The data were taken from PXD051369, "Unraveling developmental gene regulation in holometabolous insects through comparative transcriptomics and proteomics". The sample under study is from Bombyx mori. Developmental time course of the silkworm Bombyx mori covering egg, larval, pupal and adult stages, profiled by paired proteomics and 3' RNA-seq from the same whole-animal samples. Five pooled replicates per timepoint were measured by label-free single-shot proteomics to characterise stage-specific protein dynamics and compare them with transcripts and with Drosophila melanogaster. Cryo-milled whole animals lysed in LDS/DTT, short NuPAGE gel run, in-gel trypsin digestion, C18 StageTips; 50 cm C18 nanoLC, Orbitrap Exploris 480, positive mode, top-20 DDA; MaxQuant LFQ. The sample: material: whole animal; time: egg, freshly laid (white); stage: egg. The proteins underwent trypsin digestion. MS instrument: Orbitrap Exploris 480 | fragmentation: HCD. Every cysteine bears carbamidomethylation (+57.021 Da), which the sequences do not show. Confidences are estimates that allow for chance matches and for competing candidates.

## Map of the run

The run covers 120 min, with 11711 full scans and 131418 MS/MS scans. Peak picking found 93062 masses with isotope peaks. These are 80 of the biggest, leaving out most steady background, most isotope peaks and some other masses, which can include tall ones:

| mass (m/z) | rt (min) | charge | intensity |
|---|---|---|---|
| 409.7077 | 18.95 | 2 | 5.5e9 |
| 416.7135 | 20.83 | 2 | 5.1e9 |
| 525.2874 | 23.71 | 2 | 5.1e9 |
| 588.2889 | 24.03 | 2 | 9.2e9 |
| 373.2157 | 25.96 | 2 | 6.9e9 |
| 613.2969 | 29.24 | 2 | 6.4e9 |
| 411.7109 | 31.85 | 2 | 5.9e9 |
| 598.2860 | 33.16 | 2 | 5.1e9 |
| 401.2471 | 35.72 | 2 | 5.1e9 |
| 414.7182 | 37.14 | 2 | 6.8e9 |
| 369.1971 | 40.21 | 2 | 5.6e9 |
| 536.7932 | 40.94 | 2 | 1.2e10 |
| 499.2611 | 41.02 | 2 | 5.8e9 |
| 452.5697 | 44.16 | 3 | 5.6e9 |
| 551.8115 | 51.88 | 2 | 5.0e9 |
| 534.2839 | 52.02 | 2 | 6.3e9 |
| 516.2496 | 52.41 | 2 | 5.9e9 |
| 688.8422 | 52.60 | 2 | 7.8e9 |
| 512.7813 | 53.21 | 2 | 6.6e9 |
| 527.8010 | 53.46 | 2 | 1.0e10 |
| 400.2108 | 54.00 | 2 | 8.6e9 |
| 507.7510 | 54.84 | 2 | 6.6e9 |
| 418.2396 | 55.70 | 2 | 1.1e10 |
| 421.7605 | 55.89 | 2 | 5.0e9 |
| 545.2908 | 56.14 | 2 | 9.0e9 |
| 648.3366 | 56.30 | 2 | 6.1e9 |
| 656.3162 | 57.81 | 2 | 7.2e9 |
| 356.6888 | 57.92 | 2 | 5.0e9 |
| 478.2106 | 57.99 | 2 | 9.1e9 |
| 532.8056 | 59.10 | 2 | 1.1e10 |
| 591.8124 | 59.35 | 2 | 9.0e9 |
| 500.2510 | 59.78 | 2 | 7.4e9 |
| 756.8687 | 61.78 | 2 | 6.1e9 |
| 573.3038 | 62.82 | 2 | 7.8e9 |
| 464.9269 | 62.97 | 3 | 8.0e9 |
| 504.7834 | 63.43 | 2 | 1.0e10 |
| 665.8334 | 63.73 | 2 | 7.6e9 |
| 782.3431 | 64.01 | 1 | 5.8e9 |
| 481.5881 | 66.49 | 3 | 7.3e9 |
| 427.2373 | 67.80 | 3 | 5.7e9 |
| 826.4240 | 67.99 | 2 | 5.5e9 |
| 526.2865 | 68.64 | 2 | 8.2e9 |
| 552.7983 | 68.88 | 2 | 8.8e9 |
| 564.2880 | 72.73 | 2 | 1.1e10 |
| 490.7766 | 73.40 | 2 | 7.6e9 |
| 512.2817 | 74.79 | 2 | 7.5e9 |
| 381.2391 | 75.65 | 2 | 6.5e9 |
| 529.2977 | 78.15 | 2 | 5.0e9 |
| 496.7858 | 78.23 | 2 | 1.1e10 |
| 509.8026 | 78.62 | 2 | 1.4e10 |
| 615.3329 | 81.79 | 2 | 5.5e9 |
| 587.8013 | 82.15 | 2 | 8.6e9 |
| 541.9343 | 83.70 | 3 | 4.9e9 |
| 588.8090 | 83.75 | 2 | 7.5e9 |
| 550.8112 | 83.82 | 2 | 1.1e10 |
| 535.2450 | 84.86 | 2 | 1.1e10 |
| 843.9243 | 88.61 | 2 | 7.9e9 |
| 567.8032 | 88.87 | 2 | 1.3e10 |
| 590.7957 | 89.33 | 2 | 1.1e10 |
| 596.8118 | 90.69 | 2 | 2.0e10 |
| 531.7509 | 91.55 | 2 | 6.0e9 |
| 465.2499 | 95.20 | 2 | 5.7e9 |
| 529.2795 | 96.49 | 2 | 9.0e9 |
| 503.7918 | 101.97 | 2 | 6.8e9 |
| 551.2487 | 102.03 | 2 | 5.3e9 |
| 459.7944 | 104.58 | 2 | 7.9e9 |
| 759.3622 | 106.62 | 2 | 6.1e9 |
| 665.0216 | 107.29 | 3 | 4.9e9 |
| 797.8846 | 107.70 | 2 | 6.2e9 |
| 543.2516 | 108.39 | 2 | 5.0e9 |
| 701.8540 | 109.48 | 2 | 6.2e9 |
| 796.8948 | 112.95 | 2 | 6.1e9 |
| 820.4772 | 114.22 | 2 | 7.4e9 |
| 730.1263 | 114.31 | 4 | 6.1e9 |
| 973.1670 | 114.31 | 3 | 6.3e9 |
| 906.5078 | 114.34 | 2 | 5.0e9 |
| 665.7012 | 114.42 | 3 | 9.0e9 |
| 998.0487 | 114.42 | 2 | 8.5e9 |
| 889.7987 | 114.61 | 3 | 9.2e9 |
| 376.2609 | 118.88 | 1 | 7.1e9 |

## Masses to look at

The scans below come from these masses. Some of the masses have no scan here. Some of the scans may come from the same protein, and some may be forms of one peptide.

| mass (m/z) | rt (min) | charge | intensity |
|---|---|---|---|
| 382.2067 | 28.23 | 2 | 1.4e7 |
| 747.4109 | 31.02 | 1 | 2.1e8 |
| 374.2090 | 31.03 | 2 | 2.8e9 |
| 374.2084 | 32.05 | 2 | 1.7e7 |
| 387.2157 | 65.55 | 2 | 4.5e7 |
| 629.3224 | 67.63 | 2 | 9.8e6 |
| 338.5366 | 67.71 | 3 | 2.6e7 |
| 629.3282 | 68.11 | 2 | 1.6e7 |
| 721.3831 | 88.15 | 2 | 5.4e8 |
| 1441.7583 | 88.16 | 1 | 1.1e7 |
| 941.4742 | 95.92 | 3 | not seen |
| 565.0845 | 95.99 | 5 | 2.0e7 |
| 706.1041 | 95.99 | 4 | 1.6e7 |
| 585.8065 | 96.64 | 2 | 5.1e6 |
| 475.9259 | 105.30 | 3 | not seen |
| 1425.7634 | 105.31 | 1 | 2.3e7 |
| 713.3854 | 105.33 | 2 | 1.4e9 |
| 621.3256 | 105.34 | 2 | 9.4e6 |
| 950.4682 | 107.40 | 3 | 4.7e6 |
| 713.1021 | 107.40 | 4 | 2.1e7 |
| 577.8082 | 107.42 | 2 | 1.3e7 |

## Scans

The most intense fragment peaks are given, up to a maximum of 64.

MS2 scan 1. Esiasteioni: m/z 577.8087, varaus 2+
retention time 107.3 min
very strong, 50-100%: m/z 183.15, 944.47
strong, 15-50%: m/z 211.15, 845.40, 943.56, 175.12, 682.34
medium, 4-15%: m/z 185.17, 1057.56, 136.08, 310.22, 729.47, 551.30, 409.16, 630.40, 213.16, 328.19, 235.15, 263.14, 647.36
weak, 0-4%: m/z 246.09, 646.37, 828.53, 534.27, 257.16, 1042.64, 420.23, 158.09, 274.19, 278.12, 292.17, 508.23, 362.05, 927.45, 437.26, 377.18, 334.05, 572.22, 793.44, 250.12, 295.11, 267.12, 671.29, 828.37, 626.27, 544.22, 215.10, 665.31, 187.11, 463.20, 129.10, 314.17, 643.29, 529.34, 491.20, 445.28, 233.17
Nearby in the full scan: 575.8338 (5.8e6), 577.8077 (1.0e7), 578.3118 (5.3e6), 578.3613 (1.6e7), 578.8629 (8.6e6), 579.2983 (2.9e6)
Identified fragments: 175.12: y1 +R, 274.19: y2 +V, 437.26: y3 +Y, 551.30: y4 +N, 682.34: y5 +M, 845.40: y6 +Y, 944.47: y7 +V, 1057.56: y8 +I, 211.15: b2 +PI, 310.22: b3 +V, 158.09: y1-NH3, 257.16: y2-NH3, 420.23: y3-NH3, 534.27: y4-NH3, 665.31: y5-NH3, 828.37: y6-NH3, 927.45: y7-NH3, 183.15: a2, 185.17: internal IV-CO, 213.16: internal IV, 235.15: internal VY-CO, 246.09: internal MN, 250.12: internal NY-CO, 263.14: internal VY, 267.12: internal YM-CO, 278.12: internal NY, 295.11: internal YM, 377.18: internal NYV, 409.16: internal YMN, 508.23: internal VYMN, 572.22: internal YMNY, 136.08: Imm-Y
Assignment: PIVYMNYVR (99%)
Source protein: Egg-specific protein (693022, Q17219)

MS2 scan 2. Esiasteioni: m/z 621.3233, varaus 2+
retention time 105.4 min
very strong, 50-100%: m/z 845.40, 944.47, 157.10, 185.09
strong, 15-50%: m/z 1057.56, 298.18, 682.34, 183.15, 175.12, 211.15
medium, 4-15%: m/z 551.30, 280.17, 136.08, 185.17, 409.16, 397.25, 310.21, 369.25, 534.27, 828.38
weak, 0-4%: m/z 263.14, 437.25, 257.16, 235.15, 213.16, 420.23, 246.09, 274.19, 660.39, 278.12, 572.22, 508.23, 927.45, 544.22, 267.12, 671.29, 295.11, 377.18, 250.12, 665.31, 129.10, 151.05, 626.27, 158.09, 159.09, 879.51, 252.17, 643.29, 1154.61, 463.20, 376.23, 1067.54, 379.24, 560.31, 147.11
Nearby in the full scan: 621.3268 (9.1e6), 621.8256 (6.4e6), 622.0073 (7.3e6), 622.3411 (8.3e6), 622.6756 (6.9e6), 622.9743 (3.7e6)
Compared with scan 1, the neutral mass is about 87.03 Da heavier. The peaks in common include that scan's y1, y2, y3, y4, y5, y6, y7 and y8. Moved by the same mass: scan 1's b2 to 298.18 (b3 here), b3 to 397.25 (b4 here).
Identified fragments: 175.12: y1 +R, 274.19: y2 +V, 437.25: y3 +Y, 551.30: y4 +N, 682.34: y5 +M, 845.40: y6 +Y, 944.47: y7 +V, 1057.56: y8 +I, 1154.61: y9 +P, 185.09: b2 +SP, 298.18: b3 +I, 397.25: b4 +V, 560.31: b5 +Y, 158.09: y1-NH3, 257.16: y2-NH3, 420.23: y3-NH3, 534.27: y4-NH3, 665.31: y5-NH3, 828.38: y6-NH3, 927.45: y7-NH3, 280.17: b3-H2O, 379.24: b4-H2O, 157.10: a2, 369.25: a4, 183.15: internal PI-CO, 185.17: internal IV-CO, 211.15: internal PI, 213.16: internal IV, 235.15: internal VY-CO, 246.09: internal MN, 250.12: internal NY-CO, 263.14: internal VY, 267.12: internal YM-CO, 278.12: internal NY, 295.11: internal YM, 310.21: internal PIV, 376.23: internal IVY, 377.18: internal NYV, 409.16: internal YMN, 508.23: internal VYMN, 572.22: internal YMNY, 136.08: Imm-Y
Assignment: SPIVYMNYVR (99%)
Source protein: Egg-specific protein (693022, Q17219)

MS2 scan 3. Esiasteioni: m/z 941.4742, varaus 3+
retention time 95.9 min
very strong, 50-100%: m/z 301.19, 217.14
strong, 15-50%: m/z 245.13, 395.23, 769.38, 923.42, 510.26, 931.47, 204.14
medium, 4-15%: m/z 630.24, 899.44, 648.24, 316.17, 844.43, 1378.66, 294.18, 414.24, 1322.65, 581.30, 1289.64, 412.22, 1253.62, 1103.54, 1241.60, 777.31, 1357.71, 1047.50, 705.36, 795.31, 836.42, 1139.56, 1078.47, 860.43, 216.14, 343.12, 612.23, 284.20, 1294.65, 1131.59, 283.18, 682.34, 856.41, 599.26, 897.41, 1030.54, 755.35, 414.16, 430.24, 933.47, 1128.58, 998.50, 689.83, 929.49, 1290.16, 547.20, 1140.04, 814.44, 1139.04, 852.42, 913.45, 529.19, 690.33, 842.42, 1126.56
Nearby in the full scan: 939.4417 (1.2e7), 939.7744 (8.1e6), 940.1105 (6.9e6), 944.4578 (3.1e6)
Identified fragments: 204.14: y2 +GK, 301.19: y3 +P, 430.24: y4 +E, 705.36: y7 +GAF, 842.42: y8 +H, 899.44: y9 +G, 998.50: y10 +V, 1126.56: y11 +Q, 1241.60: y12 +D, 1378.66: y13 +H, 689.83: y13²⁺, 1253.62: y22²⁺, 245.13: b2 +MI, 316.17: b3 +A, 283.18: y3-H2O, 412.22: y4-H2O, 217.14: a2, 216.14: internal SK, 414.24: internal PTSK
Assignment: MIAPTSKFYQYIHDQVGHGAFEPGK isolated at M+1 (98%)
Source protein: Egg-specific protein (693022, Q17219)

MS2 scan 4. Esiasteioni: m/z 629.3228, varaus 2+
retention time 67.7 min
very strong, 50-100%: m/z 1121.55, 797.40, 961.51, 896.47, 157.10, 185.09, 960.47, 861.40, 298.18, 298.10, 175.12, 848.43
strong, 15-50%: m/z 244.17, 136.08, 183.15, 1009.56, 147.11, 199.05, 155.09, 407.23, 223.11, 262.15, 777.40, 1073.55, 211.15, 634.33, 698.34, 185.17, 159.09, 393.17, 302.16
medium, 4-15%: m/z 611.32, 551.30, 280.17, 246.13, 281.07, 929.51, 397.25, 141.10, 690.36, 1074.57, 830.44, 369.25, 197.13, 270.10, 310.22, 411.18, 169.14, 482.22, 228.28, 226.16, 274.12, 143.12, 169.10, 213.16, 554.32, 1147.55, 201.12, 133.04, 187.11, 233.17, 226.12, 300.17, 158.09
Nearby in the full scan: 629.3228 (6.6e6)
Compared with scan 2, the neutral mass is about 16.00 Da heavier. The peaks in common include scan 2's b2, b3, b4, y1 and y4. Moved by the same mass: scan 2's y5 to 698.34, y6 to 861.40, y7 to 960.47, y8 to 1073.55.
Identified fragments: 175.12: y1 +R, 551.30: y4 +NYV, 698.34: y5 +M(ox), 861.40: y6 +Y, 960.47: y7 +V, 1073.55: y8 +I, 185.09: b2 +SP, 298.18: b3 +I, 397.25: b4 +V, 158.09: y1-NH3, 634.33: y5-CH4SO, 797.40: y6-CH4SO, 896.47: y7-CH4SO, 1009.56: y8-CH4SO, 280.17: b3-H2O, 157.10: a2, 369.25: a4, 310.22: internal PIV, 136.08: Imm-Y
Assignment: SPIVYM(ox)NYVR (99%)
Source protein: Egg-specific protein (693022, Q17219)

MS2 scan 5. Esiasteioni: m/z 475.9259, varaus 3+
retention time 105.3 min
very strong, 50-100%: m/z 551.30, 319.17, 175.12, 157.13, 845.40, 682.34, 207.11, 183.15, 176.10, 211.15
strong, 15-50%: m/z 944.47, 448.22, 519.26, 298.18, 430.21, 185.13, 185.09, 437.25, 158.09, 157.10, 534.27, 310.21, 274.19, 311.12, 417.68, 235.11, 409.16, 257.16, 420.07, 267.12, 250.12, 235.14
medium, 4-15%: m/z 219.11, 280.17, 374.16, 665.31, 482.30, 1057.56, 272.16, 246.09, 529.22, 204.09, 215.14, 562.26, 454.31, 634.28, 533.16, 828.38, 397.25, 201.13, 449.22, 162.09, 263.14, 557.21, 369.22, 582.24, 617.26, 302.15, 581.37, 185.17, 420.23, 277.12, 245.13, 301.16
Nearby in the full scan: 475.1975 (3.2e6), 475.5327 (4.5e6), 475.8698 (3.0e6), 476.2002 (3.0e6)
Relative to scan 2, the neutral mass is about 184.12 Da heavier. Recurring here: that scan's y1, y2, y3, y4, y5, y6, y7 and y8. Moved by the same mass: scan 2's b2 to 369.22 (b4 here), b3 to 482.30 (b5 here), b4 to 581.37 (b6 here).
Identified fragments: 175.12: y1 +R, 274.19: y2 +V, 437.25: y3 +Y, 551.30: y4 +N, 682.34: y5 +M, 845.40: y6 +Y, 944.47: y7 +V, 1057.56: y8 +I, 185.13: b2 +AL, 272.16: b3 +S, 369.22: b4 +P, 482.30: b5 +I, 581.37: b6 +V, 158.09: y1-NH3, 257.16: y2-NH3, 420.23: y3-NH3, 534.27: y4-NH3, 665.31: y5-NH3, 828.38: y6-NH3, 157.13: a2, 454.31: a5, 157.10: internal SP-CO, 183.15: internal PI-CO, 185.09: internal SP, 201.13: internal LS, 211.15: internal PI, 246.09: internal MN, 263.14: internal VY, 280.17: internal LSP-H2O, 298.18: internal LSP, 310.21: internal PIV, 397.25: internal SPIV, 409.16: internal YMN
Assignment: ALSPIVYMNYVR (99%)
Source protein: Egg-specific protein (693022, Q17219)

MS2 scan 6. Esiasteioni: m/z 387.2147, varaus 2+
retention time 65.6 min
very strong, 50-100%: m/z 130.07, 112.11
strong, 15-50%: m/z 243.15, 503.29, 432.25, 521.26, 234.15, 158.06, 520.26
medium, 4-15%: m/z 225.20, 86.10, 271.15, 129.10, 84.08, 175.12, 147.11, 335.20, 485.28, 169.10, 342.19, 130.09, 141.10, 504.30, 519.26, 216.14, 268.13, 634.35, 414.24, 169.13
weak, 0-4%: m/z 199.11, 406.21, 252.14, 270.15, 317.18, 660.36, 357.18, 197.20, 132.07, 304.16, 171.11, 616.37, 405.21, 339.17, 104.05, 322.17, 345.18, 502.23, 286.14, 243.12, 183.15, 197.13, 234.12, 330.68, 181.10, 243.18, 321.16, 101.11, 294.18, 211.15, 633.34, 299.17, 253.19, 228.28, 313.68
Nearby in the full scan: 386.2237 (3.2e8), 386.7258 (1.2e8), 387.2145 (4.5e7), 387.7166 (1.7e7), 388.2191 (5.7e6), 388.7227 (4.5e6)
Identified fragments: 147.11: y1 +K, 234.15: y2 +S, 335.20: y3 +T, 432.25: y4 +P, 503.29: y5 +A, 616.37: y6 +I, 158.06: b1 +(+26)-M, 271.15: b2 +I, 342.19: b3 +A, 129.10: y1-H2O, 130.09: y1-NH3, 216.14: y2-H2O, 317.18: y3-H2O, 414.24: y4-H2O, 485.28: y5-H2O, 130.07: a1, 243.15: a2, 141.10: internal AP-CO, 169.10: internal AP, 171.11: internal PT-CO, 181.10: internal PT-H2O, 199.11: internal PT, 252.14: internal APT-H2O, 268.13: internal PTS-H2O, 270.15: internal APT, 286.14: internal PTS, 357.18: internal APTS, 84.08: Imm-K-NH3, 86.10: Imm-L/I, 101.11: Imm-K, 104.05: Imm-M
Assignment: (+26)-MIAPTSK (85%)
Source protein: Egg-specific protein (693022, Q17219)

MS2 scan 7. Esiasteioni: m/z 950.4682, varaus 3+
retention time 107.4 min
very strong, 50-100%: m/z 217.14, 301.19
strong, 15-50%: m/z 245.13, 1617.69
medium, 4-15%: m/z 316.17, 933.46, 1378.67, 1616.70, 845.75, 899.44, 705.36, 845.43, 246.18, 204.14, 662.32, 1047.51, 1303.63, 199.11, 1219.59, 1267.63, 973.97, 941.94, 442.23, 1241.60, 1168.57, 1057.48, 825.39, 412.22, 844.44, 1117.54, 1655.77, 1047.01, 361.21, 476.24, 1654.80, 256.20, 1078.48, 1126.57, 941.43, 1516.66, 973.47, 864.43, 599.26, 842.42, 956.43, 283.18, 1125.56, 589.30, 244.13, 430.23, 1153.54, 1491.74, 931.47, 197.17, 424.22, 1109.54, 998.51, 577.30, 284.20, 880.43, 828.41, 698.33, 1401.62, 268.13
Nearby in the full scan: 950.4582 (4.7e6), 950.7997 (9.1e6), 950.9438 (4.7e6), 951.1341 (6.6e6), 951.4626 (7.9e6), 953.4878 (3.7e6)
Identified fragments: 204.14: y2 +GK, 301.19: y3 +P, 430.23: y4 +E, 577.30: y5 +F, 705.36: y7 +GA, 842.42: y8 +H, 899.44: y9 +G, 998.51: y10 +V, 1126.57: y11 +Q, 1241.60: y12 +D, 1378.67: y13 +H, 1491.74: y14 +I, 1654.80: y15 +Y, 973.47: y17²⁺ +YQ, 1047.01: y18²⁺ +F, 1168.57: y20²⁺ +SK(fo), 1267.63: y22²⁺ +PT, 245.13: b2 +MI, 316.17: b3 +A, 283.18: y3-H2O, 412.22: y4-H2O, 825.39: y8-NH3, 1109.54: y11-NH3, 589.30: b10-H2O²⁺, 217.14: a2, 199.11: internal PT, 244.13: internal SK(fo), 442.23: internal PTSK(fo), 973.97: y17²⁺ M+1, 1047.51: y18²⁺ M+1
Assignment: MIAPTSK(fo)FYQYIHDQVGHGAFEPGK (85%)
Source protein: Egg-specific protein (693022, Q17219)

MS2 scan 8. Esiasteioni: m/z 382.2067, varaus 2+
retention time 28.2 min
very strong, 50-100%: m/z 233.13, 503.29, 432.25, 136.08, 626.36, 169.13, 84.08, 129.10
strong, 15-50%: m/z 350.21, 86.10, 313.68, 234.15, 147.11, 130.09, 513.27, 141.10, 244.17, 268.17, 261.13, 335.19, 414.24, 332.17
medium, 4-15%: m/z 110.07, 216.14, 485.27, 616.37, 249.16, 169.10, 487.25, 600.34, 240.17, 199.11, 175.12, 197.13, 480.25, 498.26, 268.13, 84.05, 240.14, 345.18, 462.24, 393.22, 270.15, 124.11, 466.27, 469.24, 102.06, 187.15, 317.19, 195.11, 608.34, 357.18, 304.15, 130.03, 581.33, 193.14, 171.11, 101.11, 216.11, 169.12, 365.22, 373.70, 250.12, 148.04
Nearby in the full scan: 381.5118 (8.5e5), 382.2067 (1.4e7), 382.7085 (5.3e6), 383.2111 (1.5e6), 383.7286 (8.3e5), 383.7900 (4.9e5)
Relative to scan 6, this peptide measures about 10.02 Da lighter. The peaks in common include scan 6's y1, y2, y3, y4, y5 and y6. Moved by the same mass: scan 6's b2 to 261.13, b3 to 332.17.
Identified fragments: 147.11: y1 +K, 234.15: y2 +S, 335.19: y3 +T, 432.25: y4 +P, 503.29: y5 +A, 616.37: y6 +I, 261.13: b2 +M(ox)I, 332.17: b3 +A, 129.10: y1-H2O, 130.09: y1-NH3, 216.14: y2-H2O, 317.19: y3-H2O, 414.24: y4-H2O, 485.27: y5-H2O, 197.13: b2-CH4SO, 268.17: b3-CH4SO, 365.22: b4-CH4SO, 466.27: b5-CH4SO, 233.13: a2, 350.21: precursor-CH4SO²⁺, 373.70: precursor-NH3²⁺, 141.10: internal AP-CO, 169.10: internal AP, 171.11: internal PT-CO, 199.11: internal PT, 270.15: internal APT, 357.18: internal APTS, 84.08: Imm-K-NH3, 86.10: Imm-L/I, 101.11: Imm-K
Assignment: M(ox)IAPTSK (99%)
Source protein: Egg-specific protein (693022, Q17219)

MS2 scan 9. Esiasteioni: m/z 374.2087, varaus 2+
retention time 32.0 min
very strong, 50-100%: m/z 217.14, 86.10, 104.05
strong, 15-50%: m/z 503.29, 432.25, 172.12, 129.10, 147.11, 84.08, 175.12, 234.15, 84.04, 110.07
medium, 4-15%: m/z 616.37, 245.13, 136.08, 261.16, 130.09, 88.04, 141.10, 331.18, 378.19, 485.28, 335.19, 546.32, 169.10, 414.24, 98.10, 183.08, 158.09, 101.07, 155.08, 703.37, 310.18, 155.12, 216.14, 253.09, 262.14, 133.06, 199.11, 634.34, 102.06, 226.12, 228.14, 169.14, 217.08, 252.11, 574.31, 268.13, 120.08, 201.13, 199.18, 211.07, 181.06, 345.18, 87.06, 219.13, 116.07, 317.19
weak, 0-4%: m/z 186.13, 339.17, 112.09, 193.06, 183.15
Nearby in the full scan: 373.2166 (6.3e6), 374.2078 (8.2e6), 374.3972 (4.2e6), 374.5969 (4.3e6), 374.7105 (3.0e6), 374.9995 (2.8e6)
Relative to scan 8, this peptide measures about 16.00 Da lighter. The peaks in common include scan 8's y1, y2, y3, y4, y5 and y6. Moved by the same mass: scan 8's b2 to 245.13.
Identified fragments: 147.11: y1 +K, 234.15: y2 +S, 335.19: y3 +T, 432.25: y4 +P, 503.29: y5 +A, 616.37: y6 +I, 245.13: b2 +MI, 129.10: y1-H2O, 130.09: y1-NH3, 216.14: y2-H2O, 317.19: y3-H2O, 414.24: y4-H2O, 485.28: y5-H2O, 217.14: a2, 141.10: internal AP-CO, 169.10: internal AP, 199.11: internal PT, 84.08: Imm-K-NH3, 86.10: Imm-L/I, 104.05: Imm-M
Assignment: MIAPTSK (99%)
Source protein: Egg-specific protein (693022, Q17219)

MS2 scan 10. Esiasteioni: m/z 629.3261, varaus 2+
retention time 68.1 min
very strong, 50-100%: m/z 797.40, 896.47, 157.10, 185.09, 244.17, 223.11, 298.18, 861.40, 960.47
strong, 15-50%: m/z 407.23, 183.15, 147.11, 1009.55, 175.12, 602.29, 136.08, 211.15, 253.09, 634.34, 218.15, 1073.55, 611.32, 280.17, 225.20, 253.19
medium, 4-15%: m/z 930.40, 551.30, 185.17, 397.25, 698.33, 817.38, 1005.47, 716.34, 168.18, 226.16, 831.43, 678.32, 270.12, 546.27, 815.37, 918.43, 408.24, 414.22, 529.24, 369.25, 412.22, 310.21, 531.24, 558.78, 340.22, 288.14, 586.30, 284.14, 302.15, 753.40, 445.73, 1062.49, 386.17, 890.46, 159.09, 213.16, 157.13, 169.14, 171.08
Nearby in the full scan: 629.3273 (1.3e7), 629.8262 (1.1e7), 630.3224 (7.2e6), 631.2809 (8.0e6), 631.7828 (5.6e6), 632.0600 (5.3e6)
Same precursor as scan 4 and at about the same time. Shared peaks include that scan's b3, b4, y1, y4, y5, y6, y7 and y8.
Identified fragments: 175.12: y1 +R, 551.30: y4 +NYV, 698.33: y5 +M(ox), 861.40: y6 +Y, 960.47: y7 +V, 1073.55: y8 +I, 185.09: b2 +SP, 298.18: b3 +I, 397.25: b4 +V, 634.34: y5-CH4SO, 797.40: y6-CH4SO, 896.47: y7-CH4SO, 1009.55: y8-CH4SO, 280.17: b3-H2O, 157.10: a2, 369.25: a4, 310.21: internal PIV, 136.08: Imm-Y
Assignment: SPIVYM(ox)NYVR (90%)
Source protein: Egg-specific protein (693022, Q17219)

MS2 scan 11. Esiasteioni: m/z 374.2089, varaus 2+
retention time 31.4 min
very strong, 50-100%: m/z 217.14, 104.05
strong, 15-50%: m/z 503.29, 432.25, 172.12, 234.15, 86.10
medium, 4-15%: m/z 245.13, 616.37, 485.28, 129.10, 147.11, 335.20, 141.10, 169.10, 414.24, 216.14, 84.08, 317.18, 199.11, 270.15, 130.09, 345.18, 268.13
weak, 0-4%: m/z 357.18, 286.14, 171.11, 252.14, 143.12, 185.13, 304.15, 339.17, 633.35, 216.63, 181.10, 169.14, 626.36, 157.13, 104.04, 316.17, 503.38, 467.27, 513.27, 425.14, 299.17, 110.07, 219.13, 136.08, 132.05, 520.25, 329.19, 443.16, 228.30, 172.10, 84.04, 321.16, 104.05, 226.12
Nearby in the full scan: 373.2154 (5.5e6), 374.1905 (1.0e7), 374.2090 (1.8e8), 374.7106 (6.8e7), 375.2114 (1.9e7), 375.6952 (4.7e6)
Same precursor as scan 9. Shared peaks include scan 9's b2, y1, y2, y3, y4, y5 and y6.
Identified fragments: 147.11: y1 +K, 234.15: y2 +S, 335.20: y3 +T, 432.25: y4 +P, 216.63: y4²⁺, 503.29: y5 +A, 616.37: y6 +I, 245.13: b2 +MI, 316.17: b3 +A, 129.10: y1-H2O, 130.09: y1-NH3, 216.14: y2-H2O, 317.18: y3-H2O, 414.24: y4-H2O, 485.28: y5-H2O, 217.14: a2, 141.10: internal AP-CO, 157.13: internal IA-CO, 169.10: internal AP, 171.11: internal PT-CO, 181.10: internal PT-H2O, 185.13: internal IA, 199.11: internal PT, 252.14: internal APT-H2O, 268.13: internal PTS-H2O, 270.15: internal APT, 286.14: internal PTS, 357.18: internal APTS, 84.08: Imm-K-NH3, 86.10: Imm-L/I, 104.05: Imm-M
Assignment: MIAPTSK (99%)
Source protein: Egg-specific protein (693022, Q17219)

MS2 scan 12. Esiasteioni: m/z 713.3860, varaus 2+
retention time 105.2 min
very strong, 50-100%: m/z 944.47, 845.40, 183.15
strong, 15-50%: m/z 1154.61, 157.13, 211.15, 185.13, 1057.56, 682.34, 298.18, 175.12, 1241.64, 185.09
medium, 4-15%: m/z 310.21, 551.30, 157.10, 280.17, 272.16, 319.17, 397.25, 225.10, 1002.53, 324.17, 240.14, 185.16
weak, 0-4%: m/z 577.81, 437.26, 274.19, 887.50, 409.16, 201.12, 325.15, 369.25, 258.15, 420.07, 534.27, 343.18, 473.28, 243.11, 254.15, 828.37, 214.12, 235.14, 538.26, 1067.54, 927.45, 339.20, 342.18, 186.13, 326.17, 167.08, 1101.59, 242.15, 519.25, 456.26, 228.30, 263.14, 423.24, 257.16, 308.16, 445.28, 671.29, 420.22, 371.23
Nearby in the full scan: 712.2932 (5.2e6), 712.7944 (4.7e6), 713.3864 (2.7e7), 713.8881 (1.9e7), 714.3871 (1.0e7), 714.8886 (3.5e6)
Same neutral mass as scan 5, in a different charge state and at about the same time. The peaks in common include that scan's y1, y2, y3, y4, y5, y6, y7 and y8.
Identified fragments: 175.12: y1 +R, 274.19: y2 +V, 437.26: y3 +Y, 551.30: y4 +N, 682.34: y5 +M, 845.40: y6 +Y, 944.47: y7 +V, 1057.56: y8 +I, 1154.61: y9 +P, 577.81: y9²⁺, 1241.64: y10 +S, 185.13: b2 +AL, 272.16: b3 +S, 257.16: y2-NH3, 420.22: y3-NH3, 534.27: y4-NH3, 828.37: y6-NH3, 927.45: y7-NH3, 254.15: b3-H2O, 157.13: a2, 157.10: internal SP-CO, 167.08: internal SP-H2O, 183.15: internal PI-CO, 185.09: internal SP, 201.12: internal LS, 211.15: internal PI, 235.14: internal VY-CO, 263.14: internal VY, 280.17: internal LSP-H2O, 298.18: internal LSP, 310.21: internal PIV, 397.25: internal SPIV, 409.16: internal YMN, 473.28: internal PIVY
Assignment: ALSPIVYMNYVR (99%)
Source protein: Egg-specific protein (693022, Q17219)

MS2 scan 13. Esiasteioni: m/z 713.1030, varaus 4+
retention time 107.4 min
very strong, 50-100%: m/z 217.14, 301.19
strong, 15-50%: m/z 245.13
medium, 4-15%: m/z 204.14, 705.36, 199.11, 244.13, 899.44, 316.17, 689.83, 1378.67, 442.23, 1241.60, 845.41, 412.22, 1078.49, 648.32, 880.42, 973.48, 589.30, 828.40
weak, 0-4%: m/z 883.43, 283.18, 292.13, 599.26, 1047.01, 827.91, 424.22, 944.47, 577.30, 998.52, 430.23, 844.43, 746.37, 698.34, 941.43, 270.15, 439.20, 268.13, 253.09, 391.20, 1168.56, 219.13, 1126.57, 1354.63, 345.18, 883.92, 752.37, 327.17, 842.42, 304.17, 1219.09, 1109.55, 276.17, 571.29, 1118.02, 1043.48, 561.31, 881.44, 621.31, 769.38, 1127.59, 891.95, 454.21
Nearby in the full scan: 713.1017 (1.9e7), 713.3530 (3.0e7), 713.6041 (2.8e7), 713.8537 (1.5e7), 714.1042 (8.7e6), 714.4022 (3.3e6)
Same neutral mass as scan 7, in a different charge state and at about the same time. Recurring here: that scan's y9, y10, y11, y12, y13, y17²⁺, y18²⁺ and y20²⁺.
Identified fragments: 204.14: y2 +GK, 301.19: y3 +P, 430.23: y4 +E, 577.30: y5 +F, 705.36: y7 +GA, 842.42: y8 +H, 899.44: y9 +G, 998.52: y10 +V, 1126.57: y11 +Q, 1241.60: y12 +D, 621.31: y12²⁺, 1378.67: y13 +H, 689.83: y13²⁺, 746.37: y14²⁺ +I, 827.91: y15²⁺ +Y, 891.95: y16²⁺ +Q, 973.48: y17²⁺ +Y, 1047.01: y18²⁺ +F, 698.34: y18³⁺, 1168.56: y20²⁺ +SK(fo), 1219.09: y21²⁺ +T, 845.41: y22³⁺ +P, 245.13: b2 +MI, 316.17: b3 +A, 283.18: y3-H2O, 412.22: y4-H2O, 881.44: y9-H2O, 1109.55: y11-NH3, 883.43: y16-NH3²⁺, 589.30: b10-H2O²⁺, 217.14: a2, 199.11: internal PT, 244.13: internal SK(fo), 253.09: internal HD, 270.15: internal APT, 276.17: internal K(fo)F-CO, 292.13: internal YQ, 304.17: internal K(fo)F, 327.17: internal TSK(fo)-H2O, 345.18: internal TSK(fo), 391.20: internal SK(fo)F, 439.20: internal FYQ, 442.23: internal PTSK(fo), 752.37: internal PTSK(fo)FY
Assignment: MIAPTSK(fo)FYQYIHDQVGHGAFEPGK (85%); MIAPTS(fo)KFYQYIHDQVGHGAFEPGK (5%)
Too few site-determining ions to place the modification firmly.
Source protein: Egg-specific protein (693022, Q17219)

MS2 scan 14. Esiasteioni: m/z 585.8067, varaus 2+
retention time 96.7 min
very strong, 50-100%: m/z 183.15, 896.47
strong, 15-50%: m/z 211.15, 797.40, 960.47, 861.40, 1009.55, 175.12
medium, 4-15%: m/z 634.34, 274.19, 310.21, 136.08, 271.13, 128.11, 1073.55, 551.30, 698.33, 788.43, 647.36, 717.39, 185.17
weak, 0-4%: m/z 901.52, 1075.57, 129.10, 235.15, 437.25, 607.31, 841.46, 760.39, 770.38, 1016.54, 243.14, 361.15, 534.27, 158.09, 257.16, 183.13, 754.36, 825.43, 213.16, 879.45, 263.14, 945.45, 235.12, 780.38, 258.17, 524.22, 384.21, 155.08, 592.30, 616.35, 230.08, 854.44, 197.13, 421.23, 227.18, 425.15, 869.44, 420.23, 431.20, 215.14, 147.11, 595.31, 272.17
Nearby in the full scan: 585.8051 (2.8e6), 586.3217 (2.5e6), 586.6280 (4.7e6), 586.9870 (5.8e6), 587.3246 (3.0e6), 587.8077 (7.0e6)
Relative to scan 1, this peptide measures about 16.00 Da heavier. Shared peaks include that scan's b2, b3, y1, y2, y3 and y4. Shifted by that mass: scan 1's y5 to 698.33, y6 to 861.40, y7 to 960.47, y8 to 1073.55.
Identified fragments: 175.12: y1 +R, 274.19: y2 +V, 437.25: y3 +Y, 551.30: y4 +N, 698.33: y5 +M(ox), 861.40: y6 +Y, 431.20: y6²⁺, 960.47: y7 +V, 1073.55: y8 +I, 211.15: b2 +PI, 310.21: b3 +V, 158.09: y1-NH3, 257.16: y2-NH3, 420.23: y3-NH3, 534.27: y4-NH3, 634.34: y5-CH4SO, 797.40: y6-CH4SO, 896.47: y7-CH4SO, 1009.55: y8-CH4SO, 183.15: a2, 185.17: internal IV-CO, 213.16: internal IV, 235.15: internal VY-CO, 263.14: internal VY, 425.15: internal YM(ox)N, 524.22: internal VYM(ox)N, 136.08: Imm-Y
Assignment: PIVYM(ox)NYVR (99%)
Source protein: Egg-specific protein (693022, Q17219)

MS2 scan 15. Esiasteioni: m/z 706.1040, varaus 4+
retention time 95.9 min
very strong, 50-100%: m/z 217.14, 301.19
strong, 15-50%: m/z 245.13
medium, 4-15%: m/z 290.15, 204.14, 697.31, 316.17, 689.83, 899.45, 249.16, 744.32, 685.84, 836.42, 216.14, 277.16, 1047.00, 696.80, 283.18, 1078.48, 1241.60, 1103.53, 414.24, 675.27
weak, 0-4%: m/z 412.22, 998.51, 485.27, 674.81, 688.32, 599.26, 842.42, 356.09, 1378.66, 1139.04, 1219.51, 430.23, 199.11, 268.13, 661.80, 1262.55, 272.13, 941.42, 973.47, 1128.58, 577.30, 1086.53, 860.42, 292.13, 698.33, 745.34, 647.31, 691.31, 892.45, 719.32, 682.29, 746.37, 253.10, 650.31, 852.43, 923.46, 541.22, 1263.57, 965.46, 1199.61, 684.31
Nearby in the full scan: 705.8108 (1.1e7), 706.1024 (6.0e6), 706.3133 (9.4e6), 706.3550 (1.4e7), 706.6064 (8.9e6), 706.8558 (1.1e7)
Relative to scan 7, the neutral mass is about 28.00 Da lighter. Recurring here: scan 7's y5, y8, y9, y10, y12, y13, y17²⁺ and y18²⁺.
Identified fragments: 204.14: y2 +GK, 301.19: y3 +P, 430.23: y4 +E, 577.30: y5 +F, 842.42: y8 +HGA, 899.45: y9 +G, 998.51: y10 +V, 1241.60: y12 +DQ, 1378.66: y13 +H, 689.83: y13²⁺, 746.37: y14²⁺ +I, 973.47: y17²⁺ +YQY, 1047.00: y18²⁺ +F, 698.33: y18³⁺, 245.13: b2 +MI, 316.17: b3 +A, 283.18: y3-H2O, 412.22: y4-H2O, 217.14: a2, 199.11: internal PT, 216.14: internal SK, 249.16: internal YI-CO, 253.10: internal HD, 277.16: internal YI, 292.13: internal YQ, 414.24: internal PTSK
Assignment: MIAPTSKFYQYIHDQVGHGAFEPGK (99%)
Source protein: Egg-specific protein (693022, Q17219)

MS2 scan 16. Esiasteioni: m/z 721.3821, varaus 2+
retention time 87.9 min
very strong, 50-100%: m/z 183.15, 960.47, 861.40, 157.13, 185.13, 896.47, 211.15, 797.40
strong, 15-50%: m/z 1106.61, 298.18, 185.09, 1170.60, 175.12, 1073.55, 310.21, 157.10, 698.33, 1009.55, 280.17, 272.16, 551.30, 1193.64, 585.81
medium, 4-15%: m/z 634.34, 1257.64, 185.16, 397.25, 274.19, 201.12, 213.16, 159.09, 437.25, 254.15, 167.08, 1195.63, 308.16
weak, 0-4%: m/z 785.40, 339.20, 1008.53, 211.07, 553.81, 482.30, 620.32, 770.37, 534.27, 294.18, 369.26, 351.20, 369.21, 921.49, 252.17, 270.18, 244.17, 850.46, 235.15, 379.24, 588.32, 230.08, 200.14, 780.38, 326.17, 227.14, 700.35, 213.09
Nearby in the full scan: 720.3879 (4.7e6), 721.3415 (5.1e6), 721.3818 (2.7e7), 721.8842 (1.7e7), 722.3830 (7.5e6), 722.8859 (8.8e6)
Compared with scan 12, this peptide measures about 15.99 Da heavier. Recurring here: that scan's b2, b3, y1, y2, y3 and y4. Moved by the same mass: scan 12's y5 to 698.33, y6 to 861.40, y7 to 960.47, y8 to 1073.55, y9 to 1170.60.
Identified fragments: 175.12: y1 +R, 274.19: y2 +V, 437.25: y3 +Y, 551.30: y4 +N, 698.33: y5 +M(ox), 861.40: y6 +Y, 960.47: y7 +V, 1073.55: y8 +I, 1170.60: y9 +P, 585.81: y9²⁺, 1257.64: y10 +S, 185.13: b2 +AL, 272.16: b3 +S, 369.21: b4 +P, 482.30: b5 +I, 534.27: y4-NH3, 634.34: y5-CH4SO, 797.40: y6-CH4SO, 896.47: y7-CH4SO, 1009.55: y8-CH4SO, 1106.61: y9-CH4SO, 553.81: y9-CH4SO²⁺, 1193.64: y10-CH4SO, 620.32: y10-H2O²⁺, 254.15: b3-H2O, 351.20: b4-H2O, 157.13: a2, 244.17: a3, 157.10: internal SP-CO, 167.08: internal SP-H2O, 183.15: internal PI-CO, 185.09: internal SP, 201.12: internal LS, 211.15: internal PI, 213.16: internal IV, 280.17: internal LSP-H2O, 298.18: internal LSP, 310.21: internal PIV, 397.25: internal SPIV
Assignment: ALSPIVYM(ox)NYVR (99%)
Source protein: Egg-specific protein (693022, Q17219)

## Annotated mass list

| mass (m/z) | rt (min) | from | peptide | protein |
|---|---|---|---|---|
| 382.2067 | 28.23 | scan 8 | M(ox)IAPTSK | Egg-specific protein (Q17219) |
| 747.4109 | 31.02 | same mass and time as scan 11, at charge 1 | MIAPTSK | Egg-specific protein (Q17219) |
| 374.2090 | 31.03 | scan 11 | MIAPTSK | Egg-specific protein (Q17219) |
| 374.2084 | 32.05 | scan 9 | MIAPTSK | Egg-specific protein (Q17219) |
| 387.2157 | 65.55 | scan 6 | (+26)-MIAPTSK | Egg-specific protein (Q17219) |
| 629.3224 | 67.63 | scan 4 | SPIVYM(ox)NYVR | Egg-specific protein (Q17219) |
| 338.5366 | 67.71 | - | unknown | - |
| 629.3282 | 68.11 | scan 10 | SPIVYM(ox)NYVR | Egg-specific protein (Q17219) |
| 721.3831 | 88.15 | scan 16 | ALSPIVYM(ox)NYVR | Egg-specific protein (Q17219) |
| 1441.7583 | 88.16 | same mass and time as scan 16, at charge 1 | ALSPIVYM(ox)NYVR | Egg-specific protein (Q17219) |
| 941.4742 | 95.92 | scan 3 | MIAPTSKFYQYIHDQVGHGAFEPGK isolated at M+1 | Egg-specific protein (Q17219) |
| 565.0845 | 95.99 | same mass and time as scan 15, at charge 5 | MIAPTSKFYQYIHDQVGHGAFEPGK | Egg-specific protein (Q17219) |
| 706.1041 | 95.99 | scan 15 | MIAPTSKFYQYIHDQVGHGAFEPGK | Egg-specific protein (Q17219) |
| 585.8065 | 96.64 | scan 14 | PIVYM(ox)NYVR | Egg-specific protein (Q17219) |
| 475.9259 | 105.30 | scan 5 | ALSPIVYMNYVR | Egg-specific protein (Q17219) |
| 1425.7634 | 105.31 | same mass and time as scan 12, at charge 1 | ALSPIVYMNYVR | Egg-specific protein (Q17219) |
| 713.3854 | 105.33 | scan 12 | ALSPIVYMNYVR | Egg-specific protein (Q17219) |
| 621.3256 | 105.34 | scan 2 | SPIVYMNYVR | Egg-specific protein (Q17219) |
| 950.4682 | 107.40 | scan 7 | MIAPTSK(fo)FYQYIHDQVGHGAFEPGK | Egg-specific protein (Q17219) |
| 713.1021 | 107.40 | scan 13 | MIAPTSK(fo)FYQYIHDQVGHGAFEPGK (site uncertain) | Egg-specific protein (Q17219) |
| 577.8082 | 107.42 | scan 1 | PIVYMNYVR | Egg-specific protein (Q17219) |

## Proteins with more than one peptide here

- Scans 1, 2, 3, 4, 5, 6, 7, 8, 9, 10, 11, 12, 13, 14, 15 and 16: 5 peptides of Egg-specific protein (693022, Q17219). These scans cover residues 353-364 and 370-394 of its 559 residues.